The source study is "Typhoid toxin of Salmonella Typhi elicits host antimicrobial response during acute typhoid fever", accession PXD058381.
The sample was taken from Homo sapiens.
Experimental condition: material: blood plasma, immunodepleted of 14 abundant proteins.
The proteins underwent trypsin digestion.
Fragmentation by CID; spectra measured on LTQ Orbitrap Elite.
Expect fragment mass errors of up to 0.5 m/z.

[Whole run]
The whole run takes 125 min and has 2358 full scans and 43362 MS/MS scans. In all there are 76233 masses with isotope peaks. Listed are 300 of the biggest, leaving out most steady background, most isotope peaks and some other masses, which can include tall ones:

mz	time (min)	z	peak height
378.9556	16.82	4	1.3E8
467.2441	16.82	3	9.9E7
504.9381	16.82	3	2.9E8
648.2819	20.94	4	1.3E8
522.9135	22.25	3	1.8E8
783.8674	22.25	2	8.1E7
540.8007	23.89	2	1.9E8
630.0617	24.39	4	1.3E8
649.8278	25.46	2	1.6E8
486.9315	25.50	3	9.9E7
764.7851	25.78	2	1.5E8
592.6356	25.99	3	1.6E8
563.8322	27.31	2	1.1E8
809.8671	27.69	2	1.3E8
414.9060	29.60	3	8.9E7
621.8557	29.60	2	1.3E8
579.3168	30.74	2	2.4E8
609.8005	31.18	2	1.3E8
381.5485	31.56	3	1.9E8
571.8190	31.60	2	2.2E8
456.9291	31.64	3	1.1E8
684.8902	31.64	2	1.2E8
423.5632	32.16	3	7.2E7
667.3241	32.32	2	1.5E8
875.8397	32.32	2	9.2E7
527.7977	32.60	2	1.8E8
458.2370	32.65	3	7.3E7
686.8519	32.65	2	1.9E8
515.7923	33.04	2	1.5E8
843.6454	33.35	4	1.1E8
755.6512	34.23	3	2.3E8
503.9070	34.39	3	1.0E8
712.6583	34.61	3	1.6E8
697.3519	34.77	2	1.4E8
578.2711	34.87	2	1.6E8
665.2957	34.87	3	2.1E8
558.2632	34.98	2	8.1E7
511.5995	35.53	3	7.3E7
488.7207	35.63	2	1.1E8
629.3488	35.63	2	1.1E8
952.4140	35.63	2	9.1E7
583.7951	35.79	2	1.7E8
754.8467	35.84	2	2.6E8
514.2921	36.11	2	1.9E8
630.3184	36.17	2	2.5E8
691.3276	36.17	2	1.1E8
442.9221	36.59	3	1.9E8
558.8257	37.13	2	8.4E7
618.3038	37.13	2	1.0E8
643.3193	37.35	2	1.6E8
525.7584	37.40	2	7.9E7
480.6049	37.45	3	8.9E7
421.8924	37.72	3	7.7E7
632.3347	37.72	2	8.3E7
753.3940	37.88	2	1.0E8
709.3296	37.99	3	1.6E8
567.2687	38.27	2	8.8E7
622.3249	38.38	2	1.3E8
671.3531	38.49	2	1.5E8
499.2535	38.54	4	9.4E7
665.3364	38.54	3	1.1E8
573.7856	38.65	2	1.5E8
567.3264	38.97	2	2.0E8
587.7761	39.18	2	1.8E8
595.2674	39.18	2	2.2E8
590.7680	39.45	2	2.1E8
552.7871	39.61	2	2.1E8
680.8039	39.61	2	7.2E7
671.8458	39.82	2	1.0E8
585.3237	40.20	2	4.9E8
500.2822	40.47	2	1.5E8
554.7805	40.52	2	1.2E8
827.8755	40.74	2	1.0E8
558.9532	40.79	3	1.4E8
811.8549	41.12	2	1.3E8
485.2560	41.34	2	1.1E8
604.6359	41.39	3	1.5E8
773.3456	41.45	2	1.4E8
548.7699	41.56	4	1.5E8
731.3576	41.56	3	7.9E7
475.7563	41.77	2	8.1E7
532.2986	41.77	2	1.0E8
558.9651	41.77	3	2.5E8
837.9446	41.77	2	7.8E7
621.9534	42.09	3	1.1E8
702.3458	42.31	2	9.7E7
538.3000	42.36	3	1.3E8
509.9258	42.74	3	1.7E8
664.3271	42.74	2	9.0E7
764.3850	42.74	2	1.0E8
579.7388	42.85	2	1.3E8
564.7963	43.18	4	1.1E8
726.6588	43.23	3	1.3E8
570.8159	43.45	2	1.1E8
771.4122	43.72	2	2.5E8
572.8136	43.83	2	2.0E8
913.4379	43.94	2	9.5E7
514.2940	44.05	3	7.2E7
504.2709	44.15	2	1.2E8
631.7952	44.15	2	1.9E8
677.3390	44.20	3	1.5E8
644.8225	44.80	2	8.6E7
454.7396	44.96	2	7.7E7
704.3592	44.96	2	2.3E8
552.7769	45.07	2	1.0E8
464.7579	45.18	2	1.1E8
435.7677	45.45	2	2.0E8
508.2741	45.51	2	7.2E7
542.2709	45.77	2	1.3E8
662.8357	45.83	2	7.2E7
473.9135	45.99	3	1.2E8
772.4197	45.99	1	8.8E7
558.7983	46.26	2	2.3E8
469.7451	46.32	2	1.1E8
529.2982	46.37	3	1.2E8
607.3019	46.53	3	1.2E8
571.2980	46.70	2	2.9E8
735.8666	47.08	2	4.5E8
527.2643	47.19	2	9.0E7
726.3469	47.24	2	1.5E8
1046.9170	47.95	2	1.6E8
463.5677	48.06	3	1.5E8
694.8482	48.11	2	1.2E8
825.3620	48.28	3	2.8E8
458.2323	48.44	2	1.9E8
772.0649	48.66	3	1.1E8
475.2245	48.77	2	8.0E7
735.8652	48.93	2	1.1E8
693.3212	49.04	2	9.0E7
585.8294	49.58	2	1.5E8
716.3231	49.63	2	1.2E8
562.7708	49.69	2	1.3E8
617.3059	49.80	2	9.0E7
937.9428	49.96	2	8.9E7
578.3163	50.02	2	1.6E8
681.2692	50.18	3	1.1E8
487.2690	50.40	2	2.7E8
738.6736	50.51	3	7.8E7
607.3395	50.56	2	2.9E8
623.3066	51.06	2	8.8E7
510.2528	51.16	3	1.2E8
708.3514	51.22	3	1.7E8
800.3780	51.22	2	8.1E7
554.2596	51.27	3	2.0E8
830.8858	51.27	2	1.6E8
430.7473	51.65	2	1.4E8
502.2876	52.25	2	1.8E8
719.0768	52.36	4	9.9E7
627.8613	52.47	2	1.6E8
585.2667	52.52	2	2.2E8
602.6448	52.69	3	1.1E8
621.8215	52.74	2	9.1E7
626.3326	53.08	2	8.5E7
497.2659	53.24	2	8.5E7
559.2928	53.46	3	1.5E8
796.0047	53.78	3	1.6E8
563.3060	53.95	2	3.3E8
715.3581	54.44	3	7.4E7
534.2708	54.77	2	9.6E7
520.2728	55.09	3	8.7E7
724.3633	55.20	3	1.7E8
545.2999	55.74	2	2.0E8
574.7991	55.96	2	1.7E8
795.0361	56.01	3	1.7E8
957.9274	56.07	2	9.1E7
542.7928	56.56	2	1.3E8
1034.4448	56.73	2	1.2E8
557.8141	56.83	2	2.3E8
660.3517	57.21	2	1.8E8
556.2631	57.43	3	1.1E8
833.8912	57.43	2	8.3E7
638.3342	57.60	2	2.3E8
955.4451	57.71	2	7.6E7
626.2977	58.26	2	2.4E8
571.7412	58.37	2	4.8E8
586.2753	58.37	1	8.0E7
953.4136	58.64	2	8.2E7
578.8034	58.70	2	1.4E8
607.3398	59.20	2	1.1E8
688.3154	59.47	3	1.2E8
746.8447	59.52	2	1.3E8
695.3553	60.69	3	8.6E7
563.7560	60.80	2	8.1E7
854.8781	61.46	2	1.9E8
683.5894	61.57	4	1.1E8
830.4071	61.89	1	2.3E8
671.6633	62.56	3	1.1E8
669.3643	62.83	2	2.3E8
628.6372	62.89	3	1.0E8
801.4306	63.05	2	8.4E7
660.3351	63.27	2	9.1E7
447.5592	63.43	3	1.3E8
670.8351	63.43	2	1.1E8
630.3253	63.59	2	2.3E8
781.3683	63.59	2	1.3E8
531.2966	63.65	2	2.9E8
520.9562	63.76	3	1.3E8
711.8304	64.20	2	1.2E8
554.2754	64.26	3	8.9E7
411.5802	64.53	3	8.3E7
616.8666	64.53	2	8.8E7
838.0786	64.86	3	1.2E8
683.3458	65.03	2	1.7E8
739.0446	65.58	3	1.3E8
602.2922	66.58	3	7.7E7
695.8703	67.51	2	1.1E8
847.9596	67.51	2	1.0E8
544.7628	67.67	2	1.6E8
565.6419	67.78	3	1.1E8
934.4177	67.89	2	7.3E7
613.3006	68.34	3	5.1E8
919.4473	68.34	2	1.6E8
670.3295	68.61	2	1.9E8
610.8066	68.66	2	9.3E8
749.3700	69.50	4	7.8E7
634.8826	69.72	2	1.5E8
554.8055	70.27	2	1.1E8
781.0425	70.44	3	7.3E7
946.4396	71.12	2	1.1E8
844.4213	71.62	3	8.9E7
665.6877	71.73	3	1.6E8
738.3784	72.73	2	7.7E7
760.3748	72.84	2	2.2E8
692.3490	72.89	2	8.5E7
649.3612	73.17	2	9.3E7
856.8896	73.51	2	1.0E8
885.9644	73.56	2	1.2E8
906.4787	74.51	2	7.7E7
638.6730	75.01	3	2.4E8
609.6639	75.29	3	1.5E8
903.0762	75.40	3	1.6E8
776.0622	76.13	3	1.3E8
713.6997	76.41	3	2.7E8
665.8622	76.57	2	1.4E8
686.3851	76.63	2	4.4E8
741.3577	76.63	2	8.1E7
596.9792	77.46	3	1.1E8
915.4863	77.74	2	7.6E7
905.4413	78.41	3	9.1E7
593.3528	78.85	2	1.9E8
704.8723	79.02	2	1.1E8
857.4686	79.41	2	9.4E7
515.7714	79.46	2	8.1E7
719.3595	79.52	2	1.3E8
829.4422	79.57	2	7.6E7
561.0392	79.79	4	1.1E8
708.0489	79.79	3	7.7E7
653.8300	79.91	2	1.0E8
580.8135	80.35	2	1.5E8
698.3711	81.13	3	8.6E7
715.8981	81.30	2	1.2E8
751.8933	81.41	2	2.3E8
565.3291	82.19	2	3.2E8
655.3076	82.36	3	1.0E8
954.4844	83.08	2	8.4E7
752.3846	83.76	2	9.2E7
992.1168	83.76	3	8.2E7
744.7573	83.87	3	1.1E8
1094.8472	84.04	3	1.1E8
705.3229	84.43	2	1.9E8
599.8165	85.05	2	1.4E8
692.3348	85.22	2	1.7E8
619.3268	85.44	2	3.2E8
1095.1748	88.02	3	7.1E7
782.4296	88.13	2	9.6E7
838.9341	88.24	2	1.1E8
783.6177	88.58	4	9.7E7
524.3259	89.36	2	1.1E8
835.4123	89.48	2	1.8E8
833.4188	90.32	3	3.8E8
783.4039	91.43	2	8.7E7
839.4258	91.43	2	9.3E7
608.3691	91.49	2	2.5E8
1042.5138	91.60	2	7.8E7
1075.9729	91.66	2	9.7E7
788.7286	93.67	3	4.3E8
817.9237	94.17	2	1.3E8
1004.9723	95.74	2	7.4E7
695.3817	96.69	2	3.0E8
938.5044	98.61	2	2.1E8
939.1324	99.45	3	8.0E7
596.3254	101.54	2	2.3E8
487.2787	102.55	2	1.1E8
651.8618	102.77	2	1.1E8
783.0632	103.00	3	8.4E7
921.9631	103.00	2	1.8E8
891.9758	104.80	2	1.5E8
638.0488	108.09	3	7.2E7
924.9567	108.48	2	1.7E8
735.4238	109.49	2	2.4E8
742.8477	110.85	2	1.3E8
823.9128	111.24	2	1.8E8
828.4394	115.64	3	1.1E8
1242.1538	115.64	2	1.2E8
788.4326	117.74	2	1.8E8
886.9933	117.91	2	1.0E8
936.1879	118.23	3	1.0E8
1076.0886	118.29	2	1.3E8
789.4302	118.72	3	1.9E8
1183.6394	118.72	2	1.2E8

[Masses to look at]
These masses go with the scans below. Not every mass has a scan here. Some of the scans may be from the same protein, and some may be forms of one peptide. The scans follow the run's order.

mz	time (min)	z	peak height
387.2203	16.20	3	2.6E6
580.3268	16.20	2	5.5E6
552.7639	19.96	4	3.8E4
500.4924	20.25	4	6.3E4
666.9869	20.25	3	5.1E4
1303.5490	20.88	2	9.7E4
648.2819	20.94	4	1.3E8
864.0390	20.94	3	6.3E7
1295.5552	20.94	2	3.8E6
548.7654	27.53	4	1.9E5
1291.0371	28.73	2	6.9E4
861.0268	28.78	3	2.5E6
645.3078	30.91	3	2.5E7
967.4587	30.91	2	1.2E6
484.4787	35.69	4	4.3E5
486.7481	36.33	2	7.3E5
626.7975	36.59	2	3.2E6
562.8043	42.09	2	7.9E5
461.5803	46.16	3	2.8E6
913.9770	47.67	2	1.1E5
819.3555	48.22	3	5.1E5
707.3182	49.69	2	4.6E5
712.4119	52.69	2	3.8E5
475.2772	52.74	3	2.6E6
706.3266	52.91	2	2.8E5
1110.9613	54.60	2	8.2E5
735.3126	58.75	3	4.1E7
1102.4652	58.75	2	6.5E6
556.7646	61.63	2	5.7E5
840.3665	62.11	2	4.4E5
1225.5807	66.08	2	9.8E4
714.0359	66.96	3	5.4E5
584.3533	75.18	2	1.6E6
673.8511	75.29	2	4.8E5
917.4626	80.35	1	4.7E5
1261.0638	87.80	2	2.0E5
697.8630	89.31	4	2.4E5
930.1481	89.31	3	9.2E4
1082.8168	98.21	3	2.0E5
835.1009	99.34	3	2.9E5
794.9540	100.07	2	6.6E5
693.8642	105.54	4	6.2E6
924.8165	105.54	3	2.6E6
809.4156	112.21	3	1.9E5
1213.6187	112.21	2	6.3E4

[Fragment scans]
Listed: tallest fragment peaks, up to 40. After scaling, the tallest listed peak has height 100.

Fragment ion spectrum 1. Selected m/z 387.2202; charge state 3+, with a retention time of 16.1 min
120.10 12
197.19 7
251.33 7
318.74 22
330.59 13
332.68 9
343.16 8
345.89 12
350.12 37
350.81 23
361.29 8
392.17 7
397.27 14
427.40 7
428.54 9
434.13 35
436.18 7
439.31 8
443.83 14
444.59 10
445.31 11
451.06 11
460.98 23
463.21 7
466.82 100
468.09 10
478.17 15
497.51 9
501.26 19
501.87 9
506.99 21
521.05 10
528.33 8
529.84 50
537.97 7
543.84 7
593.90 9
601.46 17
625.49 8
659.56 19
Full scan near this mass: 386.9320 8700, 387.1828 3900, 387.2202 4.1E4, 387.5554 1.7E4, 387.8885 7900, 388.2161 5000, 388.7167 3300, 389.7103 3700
Candidate peptides:
#1 TGDKVYVHLK 99%
From: Ceruloplasmin (CP, P00450)
Ions assigned: y3 397.27 | y5 659.56 | y5++ 330.59 | y7++ 443.83 | y9++ 529.84 | b5++ 251.33 | b6++ 332.68 | b8++ 451.06 | b5 or y8++ 501.26

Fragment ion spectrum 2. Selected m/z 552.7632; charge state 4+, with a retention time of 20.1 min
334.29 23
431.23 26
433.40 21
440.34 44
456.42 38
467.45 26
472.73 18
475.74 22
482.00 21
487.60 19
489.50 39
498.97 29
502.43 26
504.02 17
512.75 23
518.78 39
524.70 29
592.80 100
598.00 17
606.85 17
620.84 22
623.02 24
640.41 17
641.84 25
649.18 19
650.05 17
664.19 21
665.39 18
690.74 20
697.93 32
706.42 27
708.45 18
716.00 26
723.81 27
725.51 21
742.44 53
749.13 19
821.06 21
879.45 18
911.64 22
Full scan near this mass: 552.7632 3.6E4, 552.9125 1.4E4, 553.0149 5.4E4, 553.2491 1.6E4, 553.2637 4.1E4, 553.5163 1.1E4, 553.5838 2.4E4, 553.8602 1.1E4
Candidate peptides:
#1 TRHTASAWLM(+15.99)SAPN(+0.98)SGPHNR 45%
#2 TRHTASAWLM(+15.99)SAPNSGPHN(+0.98)R 40%
The peaks do not settle the modification site.
From: N-acetylmuramoyl-L-alanine amidase (PGLYRP2, Q96PD5)
Ions assigned for the first candidate: y6++ 334.29 | y8 879.45 | y8++ 440.34 | y9++ 475.74 | y11++ 592.80 | y12+++ 433.40 | y13++ 742.44 | b7 725.51 | b8 911.64 | b8++ 456.42 | b9++ 512.75 | y12++ or y6-H2O 649.18

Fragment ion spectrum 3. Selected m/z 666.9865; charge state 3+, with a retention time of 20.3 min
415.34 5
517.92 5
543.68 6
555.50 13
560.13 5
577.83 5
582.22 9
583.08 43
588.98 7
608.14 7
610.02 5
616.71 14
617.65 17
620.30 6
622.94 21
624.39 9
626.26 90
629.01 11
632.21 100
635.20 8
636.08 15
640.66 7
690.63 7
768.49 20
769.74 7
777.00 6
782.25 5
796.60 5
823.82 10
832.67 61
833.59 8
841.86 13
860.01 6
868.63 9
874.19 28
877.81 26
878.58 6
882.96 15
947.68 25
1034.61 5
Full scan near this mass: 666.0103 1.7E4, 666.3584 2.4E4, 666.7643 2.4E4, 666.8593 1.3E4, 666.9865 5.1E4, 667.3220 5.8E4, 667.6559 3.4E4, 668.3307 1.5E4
Candidate peptides:
#1 NMATRPYSIHAHGVQTES 99%
From: Ceruloplasmin (CP, P00450)
Ions assigned: y6 620.30 | y11++ 583.08 | y15++ 841.86 | y16++ 877.81 | y17+++ 629.01 | b9 1034.61 | b9++ 517.92 | b12++ 690.63 | b14++ 768.49 | b15++ 832.67 | b15+++ 555.50 | b16++ 882.96 | b17++ 947.68 | b17+++ 632.21 | y16-H2O++ 868.63 | b16-H2O++ 874.19

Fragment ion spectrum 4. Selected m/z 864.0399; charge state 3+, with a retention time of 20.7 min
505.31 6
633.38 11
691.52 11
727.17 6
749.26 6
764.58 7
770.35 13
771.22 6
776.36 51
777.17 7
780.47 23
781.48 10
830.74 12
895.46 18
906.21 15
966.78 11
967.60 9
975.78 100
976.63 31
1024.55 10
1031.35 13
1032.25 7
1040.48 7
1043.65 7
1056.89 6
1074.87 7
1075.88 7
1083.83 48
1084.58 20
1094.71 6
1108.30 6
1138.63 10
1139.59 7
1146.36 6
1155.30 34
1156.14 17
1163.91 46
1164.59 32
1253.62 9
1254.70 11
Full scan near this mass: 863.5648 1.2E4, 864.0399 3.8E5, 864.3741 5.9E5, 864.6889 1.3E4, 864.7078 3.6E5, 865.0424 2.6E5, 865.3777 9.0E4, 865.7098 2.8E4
Candidate peptides:
#1 TYC(+57.02)SEPEKVDKDNEDFQESNR 99%
From: Ceruloplasmin (CP, P00450)
Ions assigned: y4 505.31 | y5 633.38 | y6 780.47 | y7 895.46 | y8 1024.55 | y9 1138.63 | y10 1253.62 | y11++ 691.52 | y16++ 975.78 | y18++ 1083.83 | y19++ 1163.91 | y19+++ 776.36 | y20+++ 830.74 | b9 1094.71 | b12++ 727.17 | b15++ 906.21 | b17++ 1043.65 | b18++ 1108.30 | y16-H2O++ 966.78 | y6 isotope 781.48 | y9 isotope 1139.59

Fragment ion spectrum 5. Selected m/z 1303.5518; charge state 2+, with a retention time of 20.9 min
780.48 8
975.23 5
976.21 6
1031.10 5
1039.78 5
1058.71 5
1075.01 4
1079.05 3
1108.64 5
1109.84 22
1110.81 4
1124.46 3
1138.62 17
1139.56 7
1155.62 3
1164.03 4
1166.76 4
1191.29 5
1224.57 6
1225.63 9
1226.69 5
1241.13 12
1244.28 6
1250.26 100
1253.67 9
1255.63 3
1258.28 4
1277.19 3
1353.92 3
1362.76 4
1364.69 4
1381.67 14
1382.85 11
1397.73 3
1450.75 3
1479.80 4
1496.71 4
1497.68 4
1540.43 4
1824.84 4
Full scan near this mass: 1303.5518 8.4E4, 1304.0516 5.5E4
Candidate peptides: unassigned

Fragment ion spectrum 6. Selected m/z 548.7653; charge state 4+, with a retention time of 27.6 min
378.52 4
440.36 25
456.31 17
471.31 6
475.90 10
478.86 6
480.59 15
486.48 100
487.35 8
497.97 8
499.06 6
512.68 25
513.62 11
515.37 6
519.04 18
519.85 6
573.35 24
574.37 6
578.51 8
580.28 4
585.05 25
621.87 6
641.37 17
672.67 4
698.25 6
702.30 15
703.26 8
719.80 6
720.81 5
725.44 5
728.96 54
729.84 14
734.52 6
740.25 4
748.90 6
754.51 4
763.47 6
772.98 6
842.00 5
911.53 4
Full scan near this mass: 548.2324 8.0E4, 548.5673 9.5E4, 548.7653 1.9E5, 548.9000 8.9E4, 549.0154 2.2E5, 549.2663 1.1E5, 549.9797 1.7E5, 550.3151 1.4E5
Candidate peptides:
#1 TRHTASAWLMSAPN(+0.98)SGPHNR 80%
#2 TRHTASAWLMSAPNSGPHN(+0.98)R 15%
The peaks do not settle the modification site.
From: N-acetylmuramoyl-L-alanine amidase (PGLYRP2, Q96PD5)
Ions assigned for the first candidate: y5 580.28 | y8++ 440.36 | y9++ 475.90 | y10++ 519.04 | y11++ 585.05 | y12++ 641.37 | y13++ 734.52 | b8 911.53 | b8++ 456.31 | b9++ 512.68 | b10++ 578.51 | b11++ 621.87 | b14++ 763.47

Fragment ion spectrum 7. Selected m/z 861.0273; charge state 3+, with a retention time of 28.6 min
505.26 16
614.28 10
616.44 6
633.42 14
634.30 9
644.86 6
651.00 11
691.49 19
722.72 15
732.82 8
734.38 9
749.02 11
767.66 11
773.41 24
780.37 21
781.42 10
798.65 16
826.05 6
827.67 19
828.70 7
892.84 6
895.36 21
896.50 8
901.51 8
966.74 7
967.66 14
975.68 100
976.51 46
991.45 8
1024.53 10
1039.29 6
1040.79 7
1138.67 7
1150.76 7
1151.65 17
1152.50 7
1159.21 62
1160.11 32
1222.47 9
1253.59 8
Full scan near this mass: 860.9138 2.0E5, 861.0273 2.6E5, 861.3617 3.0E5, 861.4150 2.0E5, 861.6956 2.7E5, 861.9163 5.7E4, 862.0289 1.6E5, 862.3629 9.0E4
Relative to scan 4, the neutral mass is about 9.04 Da lighter. Recurring here: scan 4's y4, y5, y6, y7, y8, y10, y11++ and y16++. Shifted by that mass, divided by the ion's charge: scan 4's b15++ to 901.51, b17++ to 1039.29, y19++ to 1159.21, y19+++ to 773.41, y20+++ to 827.67.
Candidate peptides:
#1 TYC(+47.98)SEPEKVDKDNEDFQESNR 85%
From: Ceruloplasmin (CP, P00450)
Ions assigned: y4 505.26 | y5 633.42 | y6 780.37 | y7 895.36 | y8 1024.53 | y10 1253.59 | y11++ 691.49 | y12++ 749.02 | y13++ 798.65 | y16++ 975.68 | y16+++ 651.00 | y19++ 1159.21 | y19+++ 773.41 | y20+++ 827.67 | b15++ 901.51 | b17++ 1039.29 | b5-H2O 614.28 | b12++ or y18+++ 722.72 | y6 isotope 781.42 | y7 isotope 896.50

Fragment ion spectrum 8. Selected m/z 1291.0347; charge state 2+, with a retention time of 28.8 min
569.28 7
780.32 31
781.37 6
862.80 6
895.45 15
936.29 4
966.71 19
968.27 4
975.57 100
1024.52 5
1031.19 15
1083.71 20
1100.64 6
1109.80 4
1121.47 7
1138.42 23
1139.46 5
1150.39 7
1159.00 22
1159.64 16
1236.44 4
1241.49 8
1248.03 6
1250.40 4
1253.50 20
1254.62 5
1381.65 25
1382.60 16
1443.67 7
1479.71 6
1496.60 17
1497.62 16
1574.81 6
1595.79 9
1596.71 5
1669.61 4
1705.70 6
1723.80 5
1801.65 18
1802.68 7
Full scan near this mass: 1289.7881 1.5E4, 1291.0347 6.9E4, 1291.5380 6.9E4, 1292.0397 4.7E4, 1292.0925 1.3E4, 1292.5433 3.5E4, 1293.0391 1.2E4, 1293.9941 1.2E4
Same neutral mass as scan 7, in a different charge state and at about the same time. The peaks in common include scan 7's y6, y7, y8, y10, y16++ and y19++.
Candidate peptides:
#1 TYC(+47.98)SEPEKVDKDNEDFQESNR 90%
From: Ceruloplasmin (CP, P00450)
Ions assigned: y6 780.32 | y7 895.45 | y8 1024.52 | y9 1138.42 | y10 1253.50 | y11 1381.65 | y12 1496.60 | y13 1595.79 | y14 1723.80 | y16++ 975.57 | y18++ 1083.71 | y19++ 1159.00 | b12 1443.67 | b15 1801.65 | y9-NH3 1121.47 | y10-NH3 1236.44 | y12-NH3 1479.71 | y14-H2O 1705.70 | y17-H2O++ 1031.19 | b8-H2O 968.27 | b14-NH3 1669.61 | y6 isotope 781.37 | y9 isotope 1139.46 | y10 isotope 1254.62 | y11 isotope 1382.60 | y12 isotope 1497.62 | y13 isotope 1596.71 | b15 isotope 1802.68

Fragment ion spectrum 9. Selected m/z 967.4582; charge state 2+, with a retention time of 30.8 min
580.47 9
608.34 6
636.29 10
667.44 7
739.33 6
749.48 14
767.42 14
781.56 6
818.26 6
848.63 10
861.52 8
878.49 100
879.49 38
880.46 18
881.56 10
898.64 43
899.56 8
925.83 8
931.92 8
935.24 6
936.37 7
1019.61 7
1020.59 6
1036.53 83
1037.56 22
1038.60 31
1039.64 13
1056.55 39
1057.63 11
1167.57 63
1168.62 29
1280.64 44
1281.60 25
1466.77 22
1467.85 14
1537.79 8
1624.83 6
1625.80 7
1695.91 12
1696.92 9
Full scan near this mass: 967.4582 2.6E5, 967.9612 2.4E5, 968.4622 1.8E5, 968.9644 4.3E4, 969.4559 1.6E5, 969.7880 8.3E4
Candidate peptides:
#1 HTASAWLMSAPNSGPHNR 99%
From: N-acetylmuramoyl-L-alanine amidase (PGLYRP2, Q96PD5)
Ions assigned: y5 580.47 | y6 667.44 | y7 781.56 | y8 878.49 | y10 1036.53 | y11 1167.57 | y12 1280.64 | y13 1466.77 | y14 1537.79 | y15 1624.83 | y16 1695.91 | y16++ 848.63 | b7 767.42 | b10 1056.55 | y8-NH3 861.52 | y10-NH3 1019.61 | b6-H2O 636.29 | b7-H2O 749.48 | b10-H2O 1038.60 | a7 739.33 | y8 isotope 879.49 | y10 isotope 1037.56 | b10-H2O isotope 1039.64 | b10 isotope 1057.63 | y11 isotope 1168.62 | y12 isotope 1281.60 | y13 isotope 1467.85 | y15 isotope 1625.80 | y16 isotope 1696.92

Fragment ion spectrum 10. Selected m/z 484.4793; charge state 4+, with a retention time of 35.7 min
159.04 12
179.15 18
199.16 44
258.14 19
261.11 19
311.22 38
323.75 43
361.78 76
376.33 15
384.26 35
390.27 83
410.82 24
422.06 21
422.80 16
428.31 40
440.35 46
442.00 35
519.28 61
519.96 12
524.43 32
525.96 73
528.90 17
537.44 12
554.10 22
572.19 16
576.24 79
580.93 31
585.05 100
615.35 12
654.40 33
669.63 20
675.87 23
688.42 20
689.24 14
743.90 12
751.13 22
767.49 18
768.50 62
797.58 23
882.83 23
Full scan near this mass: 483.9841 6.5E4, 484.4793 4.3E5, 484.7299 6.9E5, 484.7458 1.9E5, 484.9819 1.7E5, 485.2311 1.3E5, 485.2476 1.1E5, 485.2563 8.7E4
Candidate peptides:
#1 HTASAWLMSAPNSGPHN(+0.98)R 75%
#2 HTASAWLMSAPN(+0.98)SGPHNR 5%
The peaks do not settle the modification site.
From: N-acetylmuramoyl-L-alanine amidase (PGLYRP2, Q96PD5)
Ions assigned for the first candidate: y4 524.43 | y10++ 519.28 | y11++ 585.05 | y11+++ 390.27 | y12+++ 428.31 | b4++ 199.16 | b6 654.40 | b7 767.49 | b7++ 384.26 | b10++ 528.90 | y8++ or a5 440.35 | W immonium 159.04

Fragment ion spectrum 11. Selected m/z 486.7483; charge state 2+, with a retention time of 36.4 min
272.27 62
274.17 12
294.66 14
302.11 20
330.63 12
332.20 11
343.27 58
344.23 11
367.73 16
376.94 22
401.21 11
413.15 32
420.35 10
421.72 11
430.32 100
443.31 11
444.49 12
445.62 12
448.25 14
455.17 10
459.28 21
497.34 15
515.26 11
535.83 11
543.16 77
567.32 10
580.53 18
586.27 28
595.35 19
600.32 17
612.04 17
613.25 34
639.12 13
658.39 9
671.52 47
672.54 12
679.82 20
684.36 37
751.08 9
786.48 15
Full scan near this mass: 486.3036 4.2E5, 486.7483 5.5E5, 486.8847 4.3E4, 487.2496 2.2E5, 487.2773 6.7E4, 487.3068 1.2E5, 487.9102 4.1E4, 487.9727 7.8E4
Candidate peptides:
#1 WDQLSAPR 99%
From: N-acetylmuramoyl-L-alanine amidase (PGLYRP2, Q96PD5)
Ions assigned: y2 272.27 | y3 343.27 | y6 671.52 | y7 786.48 | b2 302.11 | b3-NH3 413.15 | a2 274.17 | y4 or b3 430.32 | y5 or b4 543.16 | y6 isotope 672.54

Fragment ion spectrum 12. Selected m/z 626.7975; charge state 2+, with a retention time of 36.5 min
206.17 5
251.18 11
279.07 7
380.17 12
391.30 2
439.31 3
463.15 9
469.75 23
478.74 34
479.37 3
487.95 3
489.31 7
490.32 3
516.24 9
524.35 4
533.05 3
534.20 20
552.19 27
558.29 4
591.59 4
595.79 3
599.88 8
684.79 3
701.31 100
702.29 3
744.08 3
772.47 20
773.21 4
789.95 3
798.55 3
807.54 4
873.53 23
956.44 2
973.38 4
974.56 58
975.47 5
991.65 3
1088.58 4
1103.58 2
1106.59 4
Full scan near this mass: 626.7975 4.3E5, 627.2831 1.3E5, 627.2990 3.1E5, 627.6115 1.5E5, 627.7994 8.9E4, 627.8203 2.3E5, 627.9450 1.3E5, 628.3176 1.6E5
Candidate peptides:
#1 MFTTAPDQVDK 99%
From: Ceruloplasmin (CP, P00450)
Ions assigned: y4 489.31 | y6 701.31 | y7 772.47 | y8 873.53 | y9 974.56 | y9++ 487.95 | b2 279.07 | b3 380.17 | b5 552.19 | b9 991.65 | b10 1106.59 | y9-H2O 956.44 | y9-H2O++ 478.74 | y10-H2O 1103.58 | b4-H2O 463.15 | b5-H2O 534.20 | b9-H2O 973.38 | b10-H2O 1088.58 | a2 251.18 | a5 524.35 | y4 isotope 490.32 | y6 isotope 702.29 | y9 isotope 975.47

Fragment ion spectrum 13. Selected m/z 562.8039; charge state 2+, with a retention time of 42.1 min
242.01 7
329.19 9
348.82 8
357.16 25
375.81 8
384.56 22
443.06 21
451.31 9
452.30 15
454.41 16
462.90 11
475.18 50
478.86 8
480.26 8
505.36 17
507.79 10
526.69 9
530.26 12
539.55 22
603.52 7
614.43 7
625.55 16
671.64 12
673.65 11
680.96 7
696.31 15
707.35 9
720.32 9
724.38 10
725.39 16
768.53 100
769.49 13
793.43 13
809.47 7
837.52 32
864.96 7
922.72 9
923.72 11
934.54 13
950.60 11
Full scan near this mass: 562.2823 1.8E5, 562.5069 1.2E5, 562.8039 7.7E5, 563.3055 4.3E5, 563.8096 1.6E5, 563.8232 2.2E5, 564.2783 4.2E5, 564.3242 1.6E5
Candidate peptides:
#1 C(+39.99)GRPGGGVLLR 75%
From: A disintegrin and metalloproteinase with thrombospondin motifs 13 (ADAMTS13, Q76LX8), if the peptide is right
Ions assigned: y6 614.43 | y7 671.64 | y8 768.53 | y9++ 462.90 | b3 357.16 | b4 454.41 | b7 625.55 | b8 724.38 | b9 837.52 | b10 950.60 | b8-NH3 707.35 | a3 329.19 | a9 809.47 | y8 isotope 769.49

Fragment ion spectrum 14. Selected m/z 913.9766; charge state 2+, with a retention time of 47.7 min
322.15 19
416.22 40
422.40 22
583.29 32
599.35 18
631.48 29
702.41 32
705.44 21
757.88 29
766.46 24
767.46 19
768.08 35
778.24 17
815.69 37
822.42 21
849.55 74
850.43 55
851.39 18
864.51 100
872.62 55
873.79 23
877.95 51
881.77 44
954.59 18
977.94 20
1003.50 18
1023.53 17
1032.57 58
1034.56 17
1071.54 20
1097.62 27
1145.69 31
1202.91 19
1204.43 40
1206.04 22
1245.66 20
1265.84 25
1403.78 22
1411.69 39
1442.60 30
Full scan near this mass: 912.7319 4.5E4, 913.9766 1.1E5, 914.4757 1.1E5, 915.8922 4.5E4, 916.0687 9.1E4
Candidate peptides:
#1 VPVQEELC(+57.02)GLASKPGSR 99%
From: A disintegrin and metalloproteinase with thrombospondin motifs 13 (ADAMTS13, Q76LX8)
Ions assigned: y4 416.22 | y6 631.48 | y7 702.41 | y8 815.69 | y9 872.62 | y10 1032.57 | y11 1145.69 | y13 1403.78 | y14++ 766.46 | y16++ 864.51 | b13 1411.69 | b12-H2O 1265.84 | a10 1097.62 | y9 isotope 873.79

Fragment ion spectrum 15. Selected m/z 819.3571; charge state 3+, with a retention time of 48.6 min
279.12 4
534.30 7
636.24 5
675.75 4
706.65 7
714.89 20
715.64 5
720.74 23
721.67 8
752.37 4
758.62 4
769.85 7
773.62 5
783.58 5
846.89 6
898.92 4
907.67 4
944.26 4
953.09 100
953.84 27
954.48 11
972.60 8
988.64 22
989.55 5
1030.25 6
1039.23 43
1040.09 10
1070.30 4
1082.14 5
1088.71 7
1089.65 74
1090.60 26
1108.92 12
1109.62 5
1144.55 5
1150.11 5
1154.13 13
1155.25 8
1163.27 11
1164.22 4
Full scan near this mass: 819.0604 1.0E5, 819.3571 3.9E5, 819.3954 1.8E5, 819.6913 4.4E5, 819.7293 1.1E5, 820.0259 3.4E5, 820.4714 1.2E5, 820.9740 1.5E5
Candidate peptides:
#1 MFTTAPDQVDKED(-18.01)EDFQESNK 10%
#2 MFTTAPDQVDKEDED(-18.01)FQESNK 10%
#3 MFTTAPDQVD(-18.01)KEDEDFQESNK 5%
The peaks do not settle the modification site.
From: Ceruloplasmin (CP, P00450), if the peptide is right
Ions assigned for the first candidate: y6 752.37 | y11++ 675.75 | y14++ 846.89 | y16++ 953.09 | y17++ 988.64 | y18++ 1039.23 | y19++ 1089.65 | y20++ 1163.27 | b2 279.12 | y19-H2O+++ 720.74 | y20-H2O++ 1154.13 | b5-H2O 534.30

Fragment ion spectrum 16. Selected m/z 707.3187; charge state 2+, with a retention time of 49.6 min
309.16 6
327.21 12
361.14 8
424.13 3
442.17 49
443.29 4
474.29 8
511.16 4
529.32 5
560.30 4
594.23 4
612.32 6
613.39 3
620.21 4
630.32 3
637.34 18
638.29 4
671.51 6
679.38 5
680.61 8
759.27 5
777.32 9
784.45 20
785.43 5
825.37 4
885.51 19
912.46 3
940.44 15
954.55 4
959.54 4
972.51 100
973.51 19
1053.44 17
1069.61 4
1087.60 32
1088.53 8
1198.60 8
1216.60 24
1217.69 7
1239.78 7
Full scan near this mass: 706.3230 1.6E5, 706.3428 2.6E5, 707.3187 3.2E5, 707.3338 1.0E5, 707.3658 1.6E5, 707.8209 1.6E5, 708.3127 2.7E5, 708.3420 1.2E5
Candidate peptides:
#1 QS(-18.01)EDSTFYLGER 45%
#2 QSE(-18.01)DSTFYLGER 30%
#3 QSED(-18.01)STFYLGER 10%
The peaks do not settle the modification site.
From: Ceruloplasmin (CP, P00450)
Ions assigned for the first candidate: y3 361.14 | y4 474.29 | y5 637.34 | y6 784.45 | y7 885.51 | y8 972.51 | y9 1087.60 | y10 1216.60 | b3 327.21 | b4 442.17 | b5 529.32 | b6 630.32 | b7 777.32 | b8 940.44 | b9 1053.44 | y8-H2O 954.55 | y9-H2O 1069.61 | y10-H2O 1198.60 | b3-H2O 309.16 | b4-H2O 424.13 | b5-H2O 511.16 | b6-H2O 612.32 | b7-H2O 759.27 | a8 912.46 | y5 isotope 638.29 | y6 isotope 785.43 | y8 isotope 973.51 | y9 isotope 1088.53 | y10 isotope 1217.69

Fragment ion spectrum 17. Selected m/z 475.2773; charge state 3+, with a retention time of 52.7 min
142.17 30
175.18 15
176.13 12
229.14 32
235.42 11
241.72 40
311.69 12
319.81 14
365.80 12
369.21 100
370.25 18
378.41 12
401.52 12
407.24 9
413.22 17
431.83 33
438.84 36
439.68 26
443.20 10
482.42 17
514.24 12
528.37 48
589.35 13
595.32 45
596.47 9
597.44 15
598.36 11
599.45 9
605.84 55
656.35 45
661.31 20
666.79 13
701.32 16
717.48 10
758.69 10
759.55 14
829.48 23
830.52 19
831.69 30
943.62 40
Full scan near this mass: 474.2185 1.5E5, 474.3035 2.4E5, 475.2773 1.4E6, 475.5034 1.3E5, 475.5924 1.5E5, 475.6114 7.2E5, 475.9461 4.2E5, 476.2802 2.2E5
Candidate peptides:
#1 LLRPDYALLGHR 99%
From: N-acetylmuramoyl-L-alanine amidase (PGLYRP2, Q96PD5)
Ions assigned: y1 175.18 | y3 369.21 | y4 482.42 | y4++ 241.72 | y11++ 656.35 | b9++ 528.37 | y5 or b5 595.32 | y7 or b7 829.48 | y3 isotope 370.25

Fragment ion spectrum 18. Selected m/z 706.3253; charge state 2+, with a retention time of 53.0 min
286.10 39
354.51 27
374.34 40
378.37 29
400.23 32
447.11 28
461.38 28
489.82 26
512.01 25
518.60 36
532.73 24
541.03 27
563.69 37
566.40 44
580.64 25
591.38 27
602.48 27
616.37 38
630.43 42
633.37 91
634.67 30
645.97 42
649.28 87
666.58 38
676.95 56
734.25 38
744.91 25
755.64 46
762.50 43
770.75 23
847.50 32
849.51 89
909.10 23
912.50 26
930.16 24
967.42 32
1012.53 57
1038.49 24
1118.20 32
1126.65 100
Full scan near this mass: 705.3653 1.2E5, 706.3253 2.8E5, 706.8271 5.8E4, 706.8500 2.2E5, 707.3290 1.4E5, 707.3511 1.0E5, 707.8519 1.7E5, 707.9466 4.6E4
Candidate peptides:
#1 WVNYSC(+57.02)LDQAR 99%
From: A disintegrin and metalloproteinase with thrombospondin motifs 13 (ADAMTS13, Q76LX8)
Ions assigned: y3 374.34 | y5 602.48 | y6 762.50 | y7 849.51 | y8 1012.53 | y9 1126.65 | b3 400.23 | b8 1038.49

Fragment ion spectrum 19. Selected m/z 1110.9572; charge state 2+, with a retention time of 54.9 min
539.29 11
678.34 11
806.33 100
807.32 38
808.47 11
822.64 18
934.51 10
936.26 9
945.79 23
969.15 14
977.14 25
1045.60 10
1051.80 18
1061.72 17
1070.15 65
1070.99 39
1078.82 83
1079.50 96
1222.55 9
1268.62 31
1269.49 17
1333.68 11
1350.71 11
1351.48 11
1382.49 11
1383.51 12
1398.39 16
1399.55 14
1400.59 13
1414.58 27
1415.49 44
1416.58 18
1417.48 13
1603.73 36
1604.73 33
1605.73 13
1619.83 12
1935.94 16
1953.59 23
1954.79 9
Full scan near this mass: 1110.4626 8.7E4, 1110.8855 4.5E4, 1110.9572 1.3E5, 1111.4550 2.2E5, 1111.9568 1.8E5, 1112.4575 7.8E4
Candidate peptides:
#1 MHSM(+15.99)N(+0.98)GFMYGNQPGLTMC(+57.02)K 65%
#2 M(+15.99)HSMN(+0.98)GFMYGNQPGLTMC(+57.02)K 15%
The peaks do not settle the modification site.
From: Ceruloplasmin (CP, P00450)
Ions assigned for the first candidate: y4 539.29 | y7 806.33 | y8 934.51 | y11 1268.62 | y14 1603.73 | y17++ 977.14 | y18++ 1045.60 | b12 1415.49 | y12-NH3 1382.49 | b8-NH3 936.26 | b12-NH3 1398.39 | y7 isotope 807.32 | b12 isotope 1416.58 | y14 isotope 1604.73

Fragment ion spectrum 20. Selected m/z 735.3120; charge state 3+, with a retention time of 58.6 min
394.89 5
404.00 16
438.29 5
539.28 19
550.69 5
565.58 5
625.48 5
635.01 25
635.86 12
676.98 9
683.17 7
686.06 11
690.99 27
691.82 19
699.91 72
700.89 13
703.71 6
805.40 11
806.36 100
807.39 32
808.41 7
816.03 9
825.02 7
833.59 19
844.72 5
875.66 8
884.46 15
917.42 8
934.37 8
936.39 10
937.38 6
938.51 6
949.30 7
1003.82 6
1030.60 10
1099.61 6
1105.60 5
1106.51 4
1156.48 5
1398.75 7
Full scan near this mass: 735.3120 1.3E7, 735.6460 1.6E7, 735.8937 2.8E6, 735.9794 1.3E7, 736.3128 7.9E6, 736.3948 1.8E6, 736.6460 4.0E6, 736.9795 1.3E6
Candidate peptides:
#1 MHSMNGFMYGNQPGLTMC(+57.02)K 99%
From: Ceruloplasmin (CP, P00450)
Ions assigned: y3 438.29 | y4 539.28 | y7 806.36 | y7++ 404.00 | y8 934.37 | y10 1105.60 | y11++ 635.01 | b7 805.40 | b8 936.39 | b9 1099.61 | b10 1156.48 | b12 1398.75 | b12++ 699.91 | b15++ 833.59 | b17++ 949.30 | y8-NH3 917.42 | y9-H2O 1030.60 | b12-H2O++ 690.99 | y7 isotope 807.39 | b8 isotope 937.38

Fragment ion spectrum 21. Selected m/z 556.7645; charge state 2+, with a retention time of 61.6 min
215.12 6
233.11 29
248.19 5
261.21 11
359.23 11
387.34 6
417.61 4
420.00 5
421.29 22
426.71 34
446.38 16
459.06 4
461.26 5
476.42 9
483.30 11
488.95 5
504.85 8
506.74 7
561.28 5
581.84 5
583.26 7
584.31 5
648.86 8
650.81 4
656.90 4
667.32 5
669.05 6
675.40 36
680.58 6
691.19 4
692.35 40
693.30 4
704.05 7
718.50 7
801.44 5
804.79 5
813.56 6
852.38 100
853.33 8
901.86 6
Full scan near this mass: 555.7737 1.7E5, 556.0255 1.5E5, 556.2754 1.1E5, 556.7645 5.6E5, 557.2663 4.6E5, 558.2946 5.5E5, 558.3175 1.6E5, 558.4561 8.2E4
Candidate peptides:
#1 FLC(+57.02)MDSALR 99%
From: A disintegrin and metalloproteinase with thrombospondin motifs 13 (ADAMTS13, Q76LX8)
Ions assigned: y3 359.23 | y4 446.38 | y5 561.28 | y6 692.35 | y7 852.38 | y7++ 426.71 | y8++ 483.30 | b2 261.21 | b3 421.29 | b5 667.32 | a2 233.11 | y6 isotope 693.30 | y7 isotope 853.33

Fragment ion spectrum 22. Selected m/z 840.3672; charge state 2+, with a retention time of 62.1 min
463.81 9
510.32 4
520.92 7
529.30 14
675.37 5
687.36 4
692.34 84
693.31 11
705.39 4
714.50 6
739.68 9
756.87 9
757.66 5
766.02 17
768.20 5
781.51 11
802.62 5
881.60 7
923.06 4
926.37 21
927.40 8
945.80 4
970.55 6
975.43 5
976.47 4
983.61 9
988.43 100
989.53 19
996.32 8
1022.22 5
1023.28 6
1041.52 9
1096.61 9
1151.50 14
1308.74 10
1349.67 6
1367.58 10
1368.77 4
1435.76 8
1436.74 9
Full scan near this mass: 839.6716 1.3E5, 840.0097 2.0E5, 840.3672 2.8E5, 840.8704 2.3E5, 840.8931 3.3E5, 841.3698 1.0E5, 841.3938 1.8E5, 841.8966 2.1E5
Candidate peptides:
#1 ADDKVYPGEQYTYM 90%
From: Ceruloplasmin (CP, P00450)
Ions assigned: y5 705.39 | y8 988.43 | y9 1151.50 | b5 529.30 | b6 692.34 | b9 975.43 | b12 1367.58 | b13++ 766.02 | y5-H2O 687.36 | y8-H2O 970.55 | b6-NH3 675.37 | b12-H2O 1349.67 | b6 isotope 693.31 | b9 isotope 976.47 | y8 isotope 989.53 | b12 isotope 1368.77

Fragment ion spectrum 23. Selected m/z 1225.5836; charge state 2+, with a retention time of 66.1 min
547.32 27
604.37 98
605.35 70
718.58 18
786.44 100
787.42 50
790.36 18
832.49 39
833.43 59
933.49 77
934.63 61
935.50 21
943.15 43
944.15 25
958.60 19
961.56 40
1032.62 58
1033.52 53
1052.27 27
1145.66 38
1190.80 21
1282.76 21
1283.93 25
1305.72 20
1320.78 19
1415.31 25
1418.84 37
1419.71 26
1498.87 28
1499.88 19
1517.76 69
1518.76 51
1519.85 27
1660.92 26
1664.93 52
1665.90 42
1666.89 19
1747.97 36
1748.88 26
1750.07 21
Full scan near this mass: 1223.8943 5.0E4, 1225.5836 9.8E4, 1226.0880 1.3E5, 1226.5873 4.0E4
Candidate peptides:
#1 AYISMHSYSQHIVFPYSYTR 90%
From: Carboxypeptidase B2 (CPB2, Q96IY4)
Ions assigned: y6 786.44 | y7 933.49 | y8 1032.62 | y9 1145.66 | y10 1282.76 | y13 1660.92 | y14 1747.97 | y15++ 943.15 | y17++ 1052.27 | b7 790.36 | b11 1305.72 | b12 1418.84 | b13 1517.76 | b14 1664.93 | y6 isotope 787.42 | b12 isotope 1419.71 | b13 isotope 1518.76 | b14 isotope 1665.90 | y14 isotope 1748.88

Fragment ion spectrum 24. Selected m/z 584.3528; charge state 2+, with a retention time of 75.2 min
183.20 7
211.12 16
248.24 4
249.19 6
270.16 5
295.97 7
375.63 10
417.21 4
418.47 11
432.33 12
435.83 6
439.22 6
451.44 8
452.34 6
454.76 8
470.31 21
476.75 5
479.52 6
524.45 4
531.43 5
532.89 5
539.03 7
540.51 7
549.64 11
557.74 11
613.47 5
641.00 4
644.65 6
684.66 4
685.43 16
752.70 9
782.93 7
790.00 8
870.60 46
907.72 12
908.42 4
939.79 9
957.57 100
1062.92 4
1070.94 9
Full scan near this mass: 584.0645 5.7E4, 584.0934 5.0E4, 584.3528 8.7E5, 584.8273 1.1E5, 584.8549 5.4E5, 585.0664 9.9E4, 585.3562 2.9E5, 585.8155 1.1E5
Candidate peptides:
#1 PLSPELLGLTK 99%
From: N-acetylmuramoyl-L-alanine amidase (PGLYRP2, Q96PD5)
Ions assigned: y2 248.24 | y4 418.47 | y5 531.43 | y6 644.65 | y8 870.60 | y8++ 435.83 | y9 957.57 | y9++ 479.52 | y10 1070.94 | b2 211.12 | b5 524.45 | y9-H2O 939.79 | y9-H2O++ 470.31 | a2 183.20 | a3 270.16

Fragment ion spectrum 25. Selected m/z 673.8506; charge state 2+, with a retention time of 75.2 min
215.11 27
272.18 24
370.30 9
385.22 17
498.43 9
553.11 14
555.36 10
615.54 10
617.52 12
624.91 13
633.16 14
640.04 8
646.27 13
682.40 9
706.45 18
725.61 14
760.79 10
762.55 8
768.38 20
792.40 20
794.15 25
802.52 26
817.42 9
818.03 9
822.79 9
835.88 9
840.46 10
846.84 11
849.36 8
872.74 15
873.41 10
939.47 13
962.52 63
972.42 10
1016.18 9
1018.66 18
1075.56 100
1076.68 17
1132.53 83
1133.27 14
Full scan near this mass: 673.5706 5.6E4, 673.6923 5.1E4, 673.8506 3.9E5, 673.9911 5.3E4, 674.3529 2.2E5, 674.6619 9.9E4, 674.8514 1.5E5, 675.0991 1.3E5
Candidate peptides:
#1 GPEEEHLGILGPV 99%
From: Ceruloplasmin (CP, P00450)
Ions assigned: y2 215.11 | y3 272.18 | y4 385.22 | y5 498.43 | y6 555.36 | b7 792.40 | b8 849.36 | b9 962.52 | b10 1075.56 | b11 1132.53 | b12++ 615.54 | b10 isotope 1076.68

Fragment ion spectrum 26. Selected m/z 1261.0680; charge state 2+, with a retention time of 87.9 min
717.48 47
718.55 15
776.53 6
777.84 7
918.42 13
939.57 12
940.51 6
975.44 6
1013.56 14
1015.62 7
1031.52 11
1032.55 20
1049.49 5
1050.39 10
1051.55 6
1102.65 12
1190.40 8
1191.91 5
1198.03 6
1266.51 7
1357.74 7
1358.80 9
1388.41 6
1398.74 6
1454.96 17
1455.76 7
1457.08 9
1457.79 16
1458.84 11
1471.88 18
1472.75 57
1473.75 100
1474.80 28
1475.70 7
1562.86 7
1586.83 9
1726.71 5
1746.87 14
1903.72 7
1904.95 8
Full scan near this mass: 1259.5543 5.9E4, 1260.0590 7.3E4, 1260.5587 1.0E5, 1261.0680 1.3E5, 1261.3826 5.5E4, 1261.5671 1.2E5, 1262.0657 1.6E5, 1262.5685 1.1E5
Candidate peptides:
#1 SGAGTEDSAC(+57.02)IPW(+15.99)AYYSTVDQVK 35%
#2 SGAGTEDSAC(+57.02)IP(+15.99)WAYYSTVDQVK 5%
The peaks do not settle the modification site.
From: Ceruloplasmin (CP, P00450), if the peptide is right
Ions assigned for the first candidate: y8 939.57 | y9 1102.65 | y12 1472.75 | b11 1049.49 | y11-H2O 1357.74 | y11-NH3 1358.80 | b10-H2O 918.42 | b11-H2O 1031.52 | y8 isotope 940.51

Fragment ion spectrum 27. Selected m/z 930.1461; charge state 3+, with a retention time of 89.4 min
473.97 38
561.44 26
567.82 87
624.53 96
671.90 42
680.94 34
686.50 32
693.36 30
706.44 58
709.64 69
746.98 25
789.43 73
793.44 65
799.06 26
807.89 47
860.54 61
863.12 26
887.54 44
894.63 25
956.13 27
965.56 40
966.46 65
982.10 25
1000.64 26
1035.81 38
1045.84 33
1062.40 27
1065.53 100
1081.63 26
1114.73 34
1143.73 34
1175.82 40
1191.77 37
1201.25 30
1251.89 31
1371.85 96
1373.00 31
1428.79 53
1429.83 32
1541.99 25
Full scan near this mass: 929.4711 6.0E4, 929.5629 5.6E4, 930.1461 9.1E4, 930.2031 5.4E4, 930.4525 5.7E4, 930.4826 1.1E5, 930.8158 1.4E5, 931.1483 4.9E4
Candidate peptides:
#1 ERGPEEEHLGILGPVIW(+15.99)AEVGDTIR 90%
From: Ceruloplasmin (CP, P00450)
Ions assigned: y5 561.44 | y7 789.43 | y8 860.54 | y9 1062.40 | y10 1175.82 | y12 1371.85 | y12++ 686.50 | y13 1428.79 | y14 1541.99 | y24+++ 887.54 | b10++ 567.82 | b11++ 624.53 | b12++ 680.94 | b13++ 709.64 | b15++ 807.89 | b18++ 1000.64 | b19++ 1065.53 | b20++ 1114.73 | b17-H2O++ 956.13 | y12 isotope 1373.00 | y13 isotope 1429.83

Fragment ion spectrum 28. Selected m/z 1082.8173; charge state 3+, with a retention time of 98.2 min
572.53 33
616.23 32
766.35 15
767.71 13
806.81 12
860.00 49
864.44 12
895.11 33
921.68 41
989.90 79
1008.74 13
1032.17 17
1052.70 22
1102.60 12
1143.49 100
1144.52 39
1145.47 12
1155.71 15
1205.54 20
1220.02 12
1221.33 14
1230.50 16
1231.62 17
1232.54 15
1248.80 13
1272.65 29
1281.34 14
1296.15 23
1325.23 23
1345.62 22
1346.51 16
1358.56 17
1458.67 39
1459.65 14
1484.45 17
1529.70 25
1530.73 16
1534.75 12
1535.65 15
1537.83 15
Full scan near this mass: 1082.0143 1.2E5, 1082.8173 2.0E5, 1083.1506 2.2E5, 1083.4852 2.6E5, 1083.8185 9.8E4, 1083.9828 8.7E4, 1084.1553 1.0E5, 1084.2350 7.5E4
Candidate peptides:
#1 VYPGEQYTYMLLATEEQSPGEGD(-18.01)GNC(+57.02)VTR 25%
#2 VYPGEQYTYMLLATEEQSPGEGDGNC(+57.02)VT(-18.01)R 10%
The peaks do not settle the modification site.
From: Ceruloplasmin (CP, P00450), if the peptide is right
Ions assigned for the first candidate: y11 1143.49 | y11++ 572.53 | y12 1230.50 | y12++ 616.23 | y13 1358.56 | y17++ 895.11 | y22++ 1205.54 | b11 1345.62 | b12 1458.67 | b13 1529.70 | b18++ 1052.70 | b14-H2O++ 806.81 | y11 isotope 1144.52 | b11 isotope 1346.51 | b12 isotope 1459.65 | b13 isotope 1530.73

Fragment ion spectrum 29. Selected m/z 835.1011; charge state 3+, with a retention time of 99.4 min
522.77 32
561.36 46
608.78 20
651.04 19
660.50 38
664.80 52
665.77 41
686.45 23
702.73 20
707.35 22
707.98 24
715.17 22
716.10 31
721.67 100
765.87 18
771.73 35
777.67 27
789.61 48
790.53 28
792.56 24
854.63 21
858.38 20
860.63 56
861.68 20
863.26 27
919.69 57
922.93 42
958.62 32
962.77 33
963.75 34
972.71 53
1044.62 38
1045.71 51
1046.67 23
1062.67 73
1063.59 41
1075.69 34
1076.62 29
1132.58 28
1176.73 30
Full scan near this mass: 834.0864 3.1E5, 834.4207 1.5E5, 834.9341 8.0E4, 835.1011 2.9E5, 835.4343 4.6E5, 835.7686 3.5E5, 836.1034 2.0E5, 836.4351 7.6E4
Against scan 27, this peptide measures about 285.14 Da lighter. Recurring here: scan 27's y5, y7, y8, y9 and y12++. Shifted by that mass, divided by the ion's charge: that scan's b18++ to 858.38 (b16++ here), b19++ to 922.93 (b17++ here).
Candidate peptides:
#1 GPEEEHLGILGPVIW(+15.99)AEVGDTIR 90%
From: Ceruloplasmin (CP, P00450)
Ions assigned: y5 561.36 | y6 660.50 | y7 789.61 | y8 860.63 | y9 1062.67 | y12++ 686.45 | y13++ 715.17 | y14++ 771.73 | b7 792.56 | b9 962.77 | b10 1075.69 | b11 1132.58 | b13++ 664.80 | b14++ 721.67 | b16++ 858.38 | b17++ 922.93 | y7 isotope 790.53 | y8 isotope 861.68 | y9 isotope 1063.59 | b10 isotope 1076.62

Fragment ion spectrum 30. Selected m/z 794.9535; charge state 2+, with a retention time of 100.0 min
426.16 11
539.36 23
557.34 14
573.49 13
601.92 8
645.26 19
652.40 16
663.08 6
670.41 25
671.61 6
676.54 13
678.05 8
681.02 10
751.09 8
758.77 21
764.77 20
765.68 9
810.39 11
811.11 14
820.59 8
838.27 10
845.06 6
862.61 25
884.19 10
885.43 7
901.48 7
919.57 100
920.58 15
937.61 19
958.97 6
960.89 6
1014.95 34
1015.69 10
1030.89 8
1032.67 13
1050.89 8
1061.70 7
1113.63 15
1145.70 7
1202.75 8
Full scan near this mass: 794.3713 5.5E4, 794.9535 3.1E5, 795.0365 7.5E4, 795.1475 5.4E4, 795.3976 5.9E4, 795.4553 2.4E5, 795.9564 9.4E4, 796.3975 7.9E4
Candidate peptides:
#1 DIASGLIGPLIIC(+47.98)KK 85%
From: Ceruloplasmin (CP, P00450)
Ions assigned: y5 652.40 | y7 862.61 | y8 919.57 | y9 1032.67 | y10++ 573.49 | y11 1202.75 | y11++ 601.92 | y13++ 681.02 | b6 557.34 | b7 670.41 | b10 937.61 | y8-H2O 901.48 | y9-NH3 1015.69 | y3 or b5-H2O 426.16 | y4 or b6-H2O 539.36 | b7 isotope 671.61 | y8 isotope 920.58

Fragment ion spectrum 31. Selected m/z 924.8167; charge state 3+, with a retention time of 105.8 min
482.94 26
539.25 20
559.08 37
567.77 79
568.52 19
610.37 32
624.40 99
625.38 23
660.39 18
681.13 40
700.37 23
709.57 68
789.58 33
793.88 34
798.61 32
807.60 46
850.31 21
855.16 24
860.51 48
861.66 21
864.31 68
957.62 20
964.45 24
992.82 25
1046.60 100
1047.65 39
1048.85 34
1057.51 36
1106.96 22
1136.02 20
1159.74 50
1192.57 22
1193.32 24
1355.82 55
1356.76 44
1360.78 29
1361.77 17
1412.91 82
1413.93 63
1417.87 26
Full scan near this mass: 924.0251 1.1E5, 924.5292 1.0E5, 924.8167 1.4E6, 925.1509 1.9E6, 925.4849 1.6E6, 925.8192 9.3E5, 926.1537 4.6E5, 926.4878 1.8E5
Against scan 27, this peptide measures about 15.99 Da lighter. Recurring here: scan 27's b10++, b11++, b12++, b13++, b15++, y7 and y8. Moved by the same mass, divided by the ion's charge: that scan's b18++ to 992.82, b19++ to 1057.51, b20++ to 1106.96, y9 to 1046.60, y10 to 1159.74.
Candidate peptides:
#1 ERGPEEEHLGILGPVIWAEVGDTIR 99%
From: Ceruloplasmin (CP, P00450)
Ions assigned: y6 660.39 | y7 789.58 | y8 860.51 | y9 1046.60 | y10 1159.74 | y12 1355.82 | y13 1412.91 | b8 964.45 | b8++ 482.94 | b10++ 567.77 | b11++ 624.40 | b12 1360.78 | b12++ 681.13 | b13 1417.87 | b13++ 709.57 | b15++ 807.60 | b16++ 864.31 | b18++ 992.82 | b19++ 1057.51 | b20++ 1106.96 | b22++ 1192.57 | b13-H2O++ 700.37 | b15-H2O++ 798.61 | b16-H2O++ 855.16 | y8 isotope 861.66 | y9 isotope 1047.65 | y12 isotope 1356.76 | b12 isotope 1361.77 | y13 isotope 1413.93

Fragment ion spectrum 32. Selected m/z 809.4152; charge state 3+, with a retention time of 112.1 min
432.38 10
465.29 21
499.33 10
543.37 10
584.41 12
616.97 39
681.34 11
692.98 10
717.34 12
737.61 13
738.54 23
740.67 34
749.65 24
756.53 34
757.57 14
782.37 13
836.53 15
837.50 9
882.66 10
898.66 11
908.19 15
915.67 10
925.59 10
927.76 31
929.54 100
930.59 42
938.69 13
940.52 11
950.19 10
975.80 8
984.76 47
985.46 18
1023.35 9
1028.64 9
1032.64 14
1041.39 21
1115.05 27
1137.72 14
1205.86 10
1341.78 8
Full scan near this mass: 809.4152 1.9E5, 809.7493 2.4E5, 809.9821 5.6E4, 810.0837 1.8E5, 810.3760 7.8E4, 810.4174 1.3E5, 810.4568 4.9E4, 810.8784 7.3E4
Candidate peptides:
#1 VVFLNTQLC(+47.98)QFRPDAFGGLPR 90%
From: Carboxypeptidase N subunit 2 (CPN2, P22792)
Ions assigned: y5 499.33 | y7 717.34 | y9 929.54 | y9++ 465.29 | y10++ 543.37 | y11++ 616.97 | y12++ 681.34 | y13++ 756.53 | y16++ 927.76 | y17++ 984.76 | y18++ 1041.39 | b8 915.67 | b11 1341.78 | b12++ 749.65 | b12-H2O++ 740.67 | y9 isotope 930.59

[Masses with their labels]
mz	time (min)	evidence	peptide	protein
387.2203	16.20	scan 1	TGDKVYVHLK	CP
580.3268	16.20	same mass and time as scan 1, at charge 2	TGDKVYVHLK	CP
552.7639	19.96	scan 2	TRHTASAWLM(+15.99)SAPN(+0.98)SGPHNR (site uncertain)	PGLYRP2
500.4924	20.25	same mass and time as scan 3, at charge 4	NMATRPYSIHAHGVQTES	CP
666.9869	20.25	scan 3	NMATRPYSIHAHGVQTES	CP
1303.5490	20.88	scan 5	not assigned	-
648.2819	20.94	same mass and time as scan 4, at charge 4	TYC(+57.02)SEPEKVDKDNEDFQESNR	CP
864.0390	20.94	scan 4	TYC(+57.02)SEPEKVDKDNEDFQESNR	CP
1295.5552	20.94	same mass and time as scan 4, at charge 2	TYC(+57.02)SEPEKVDKDNEDFQESNR	CP
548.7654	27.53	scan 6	TRHTASAWLMSAPN(+0.98)SGPHNR (site uncertain)	PGLYRP2
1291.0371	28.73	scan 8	TYC(+47.98)SEPEKVDKDNEDFQESNR	CP
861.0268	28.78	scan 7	TYC(+47.98)SEPEKVDKDNEDFQESNR	CP
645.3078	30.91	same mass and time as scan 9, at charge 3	HTASAWLMSAPNSGPHNR	PGLYRP2
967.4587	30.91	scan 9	HTASAWLMSAPNSGPHNR	PGLYRP2
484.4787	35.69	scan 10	HTASAWLMSAPNSGPHN(+0.98)R (site uncertain)	PGLYRP2
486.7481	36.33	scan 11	WDQLSAPR	PGLYRP2
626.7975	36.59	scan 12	MFTTAPDQVDK	CP
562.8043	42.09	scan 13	C(+39.99)GRPGGGVLLR (uncertain)	ADAMTS13, if the peptide is right
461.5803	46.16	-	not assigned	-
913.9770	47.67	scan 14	VPVQEELC(+57.02)GLASKPGSR	ADAMTS13
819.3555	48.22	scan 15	MFTTAPDQVDKED(-18.01)EDFQESNK (only a guess)	CP, if the peptide is right
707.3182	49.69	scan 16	QS(-18.01)EDSTFYLGER (site uncertain)	CP
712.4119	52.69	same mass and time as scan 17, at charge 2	LLRPDYALLGHR	PGLYRP2
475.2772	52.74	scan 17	LLRPDYALLGHR	PGLYRP2
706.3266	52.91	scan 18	WVNYSC(+57.02)LDQAR	ADAMTS13
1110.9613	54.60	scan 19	MHSM(+15.99)N(+0.98)GFMYGNQPGLTMC(+57.02)K (site uncertain)	CP
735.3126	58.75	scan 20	MHSMNGFMYGNQPGLTMC(+57.02)K	CP
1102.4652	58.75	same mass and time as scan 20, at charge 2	MHSMNGFMYGNQPGLTMC(+57.02)K	CP
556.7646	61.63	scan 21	FLC(+57.02)MDSALR	ADAMTS13
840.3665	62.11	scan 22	ADDKVYPGEQYTYM	CP
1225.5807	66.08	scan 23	AYISMHSYSQHIVFPYSYTR	CPB2
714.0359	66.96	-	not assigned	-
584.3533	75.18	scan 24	PLSPELLGLTK	PGLYRP2
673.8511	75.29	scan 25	GPEEEHLGILGPV	CP
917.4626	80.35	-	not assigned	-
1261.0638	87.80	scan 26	SGAGTEDSAC(+57.02)IPW(+15.99)AYYSTVDQVK (only a guess)	CP, if the peptide is right
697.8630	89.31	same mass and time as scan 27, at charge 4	ERGPEEEHLGILGPVIW(+15.99)AEVGDTIR	CP
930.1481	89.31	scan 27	ERGPEEEHLGILGPVIW(+15.99)AEVGDTIR	CP
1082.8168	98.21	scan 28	VYPGEQYTYMLLATEEQSPGEGD(-18.01)GNC(+57.02)VTR (only a guess)	CP, if the peptide is right
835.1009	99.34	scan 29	GPEEEHLGILGPVIW(+15.99)AEVGDTIR	CP
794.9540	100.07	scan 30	DIASGLIGPLIIC(+47.98)KK	CP
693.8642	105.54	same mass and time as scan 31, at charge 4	ERGPEEEHLGILGPVIWAEVGDTIR	CP
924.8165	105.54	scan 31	ERGPEEEHLGILGPVIWAEVGDTIR	CP
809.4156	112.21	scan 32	VVFLNTQLC(+47.98)QFRPDAFGGLPR	CPN2
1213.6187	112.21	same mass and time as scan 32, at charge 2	VVFLNTQLC(+47.98)QFRPDAFGGLPR	CPN2

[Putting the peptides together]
- Scans 1, 3, 4, 7, 8, 12, 16, 19, 20, 22, 25, 27, 29, 30 and 31: 11 peptides of Ceruloplasmin (CP, P00450). These scans cover residues 101-110, 145-158, 188-202, 238-258, 438-462, 599-609, 620-638, 721-732 and 826-843 of its 1065 residues. Scans 15, 26 and 28 may belong here too.
- Scans 2, 6, 9, 10, 11, 17 and 24: 5 peptides of N-acetylmuramoyl-L-alanine amidase (PGLYRP2, Q96PD5). These scans cover residues 46-65, 85-95, 249-256 and 512-523 of its 576 residues.
- Scans 14, 18 and 21: 3 peptides of A disintegrin and metalloproteinase with thrombospondin motifs 13 (ADAMTS13, Q76LX8). These scans cover residues 705-715 and 917-942 of its 1427 residues. Scan 13 may belong here too.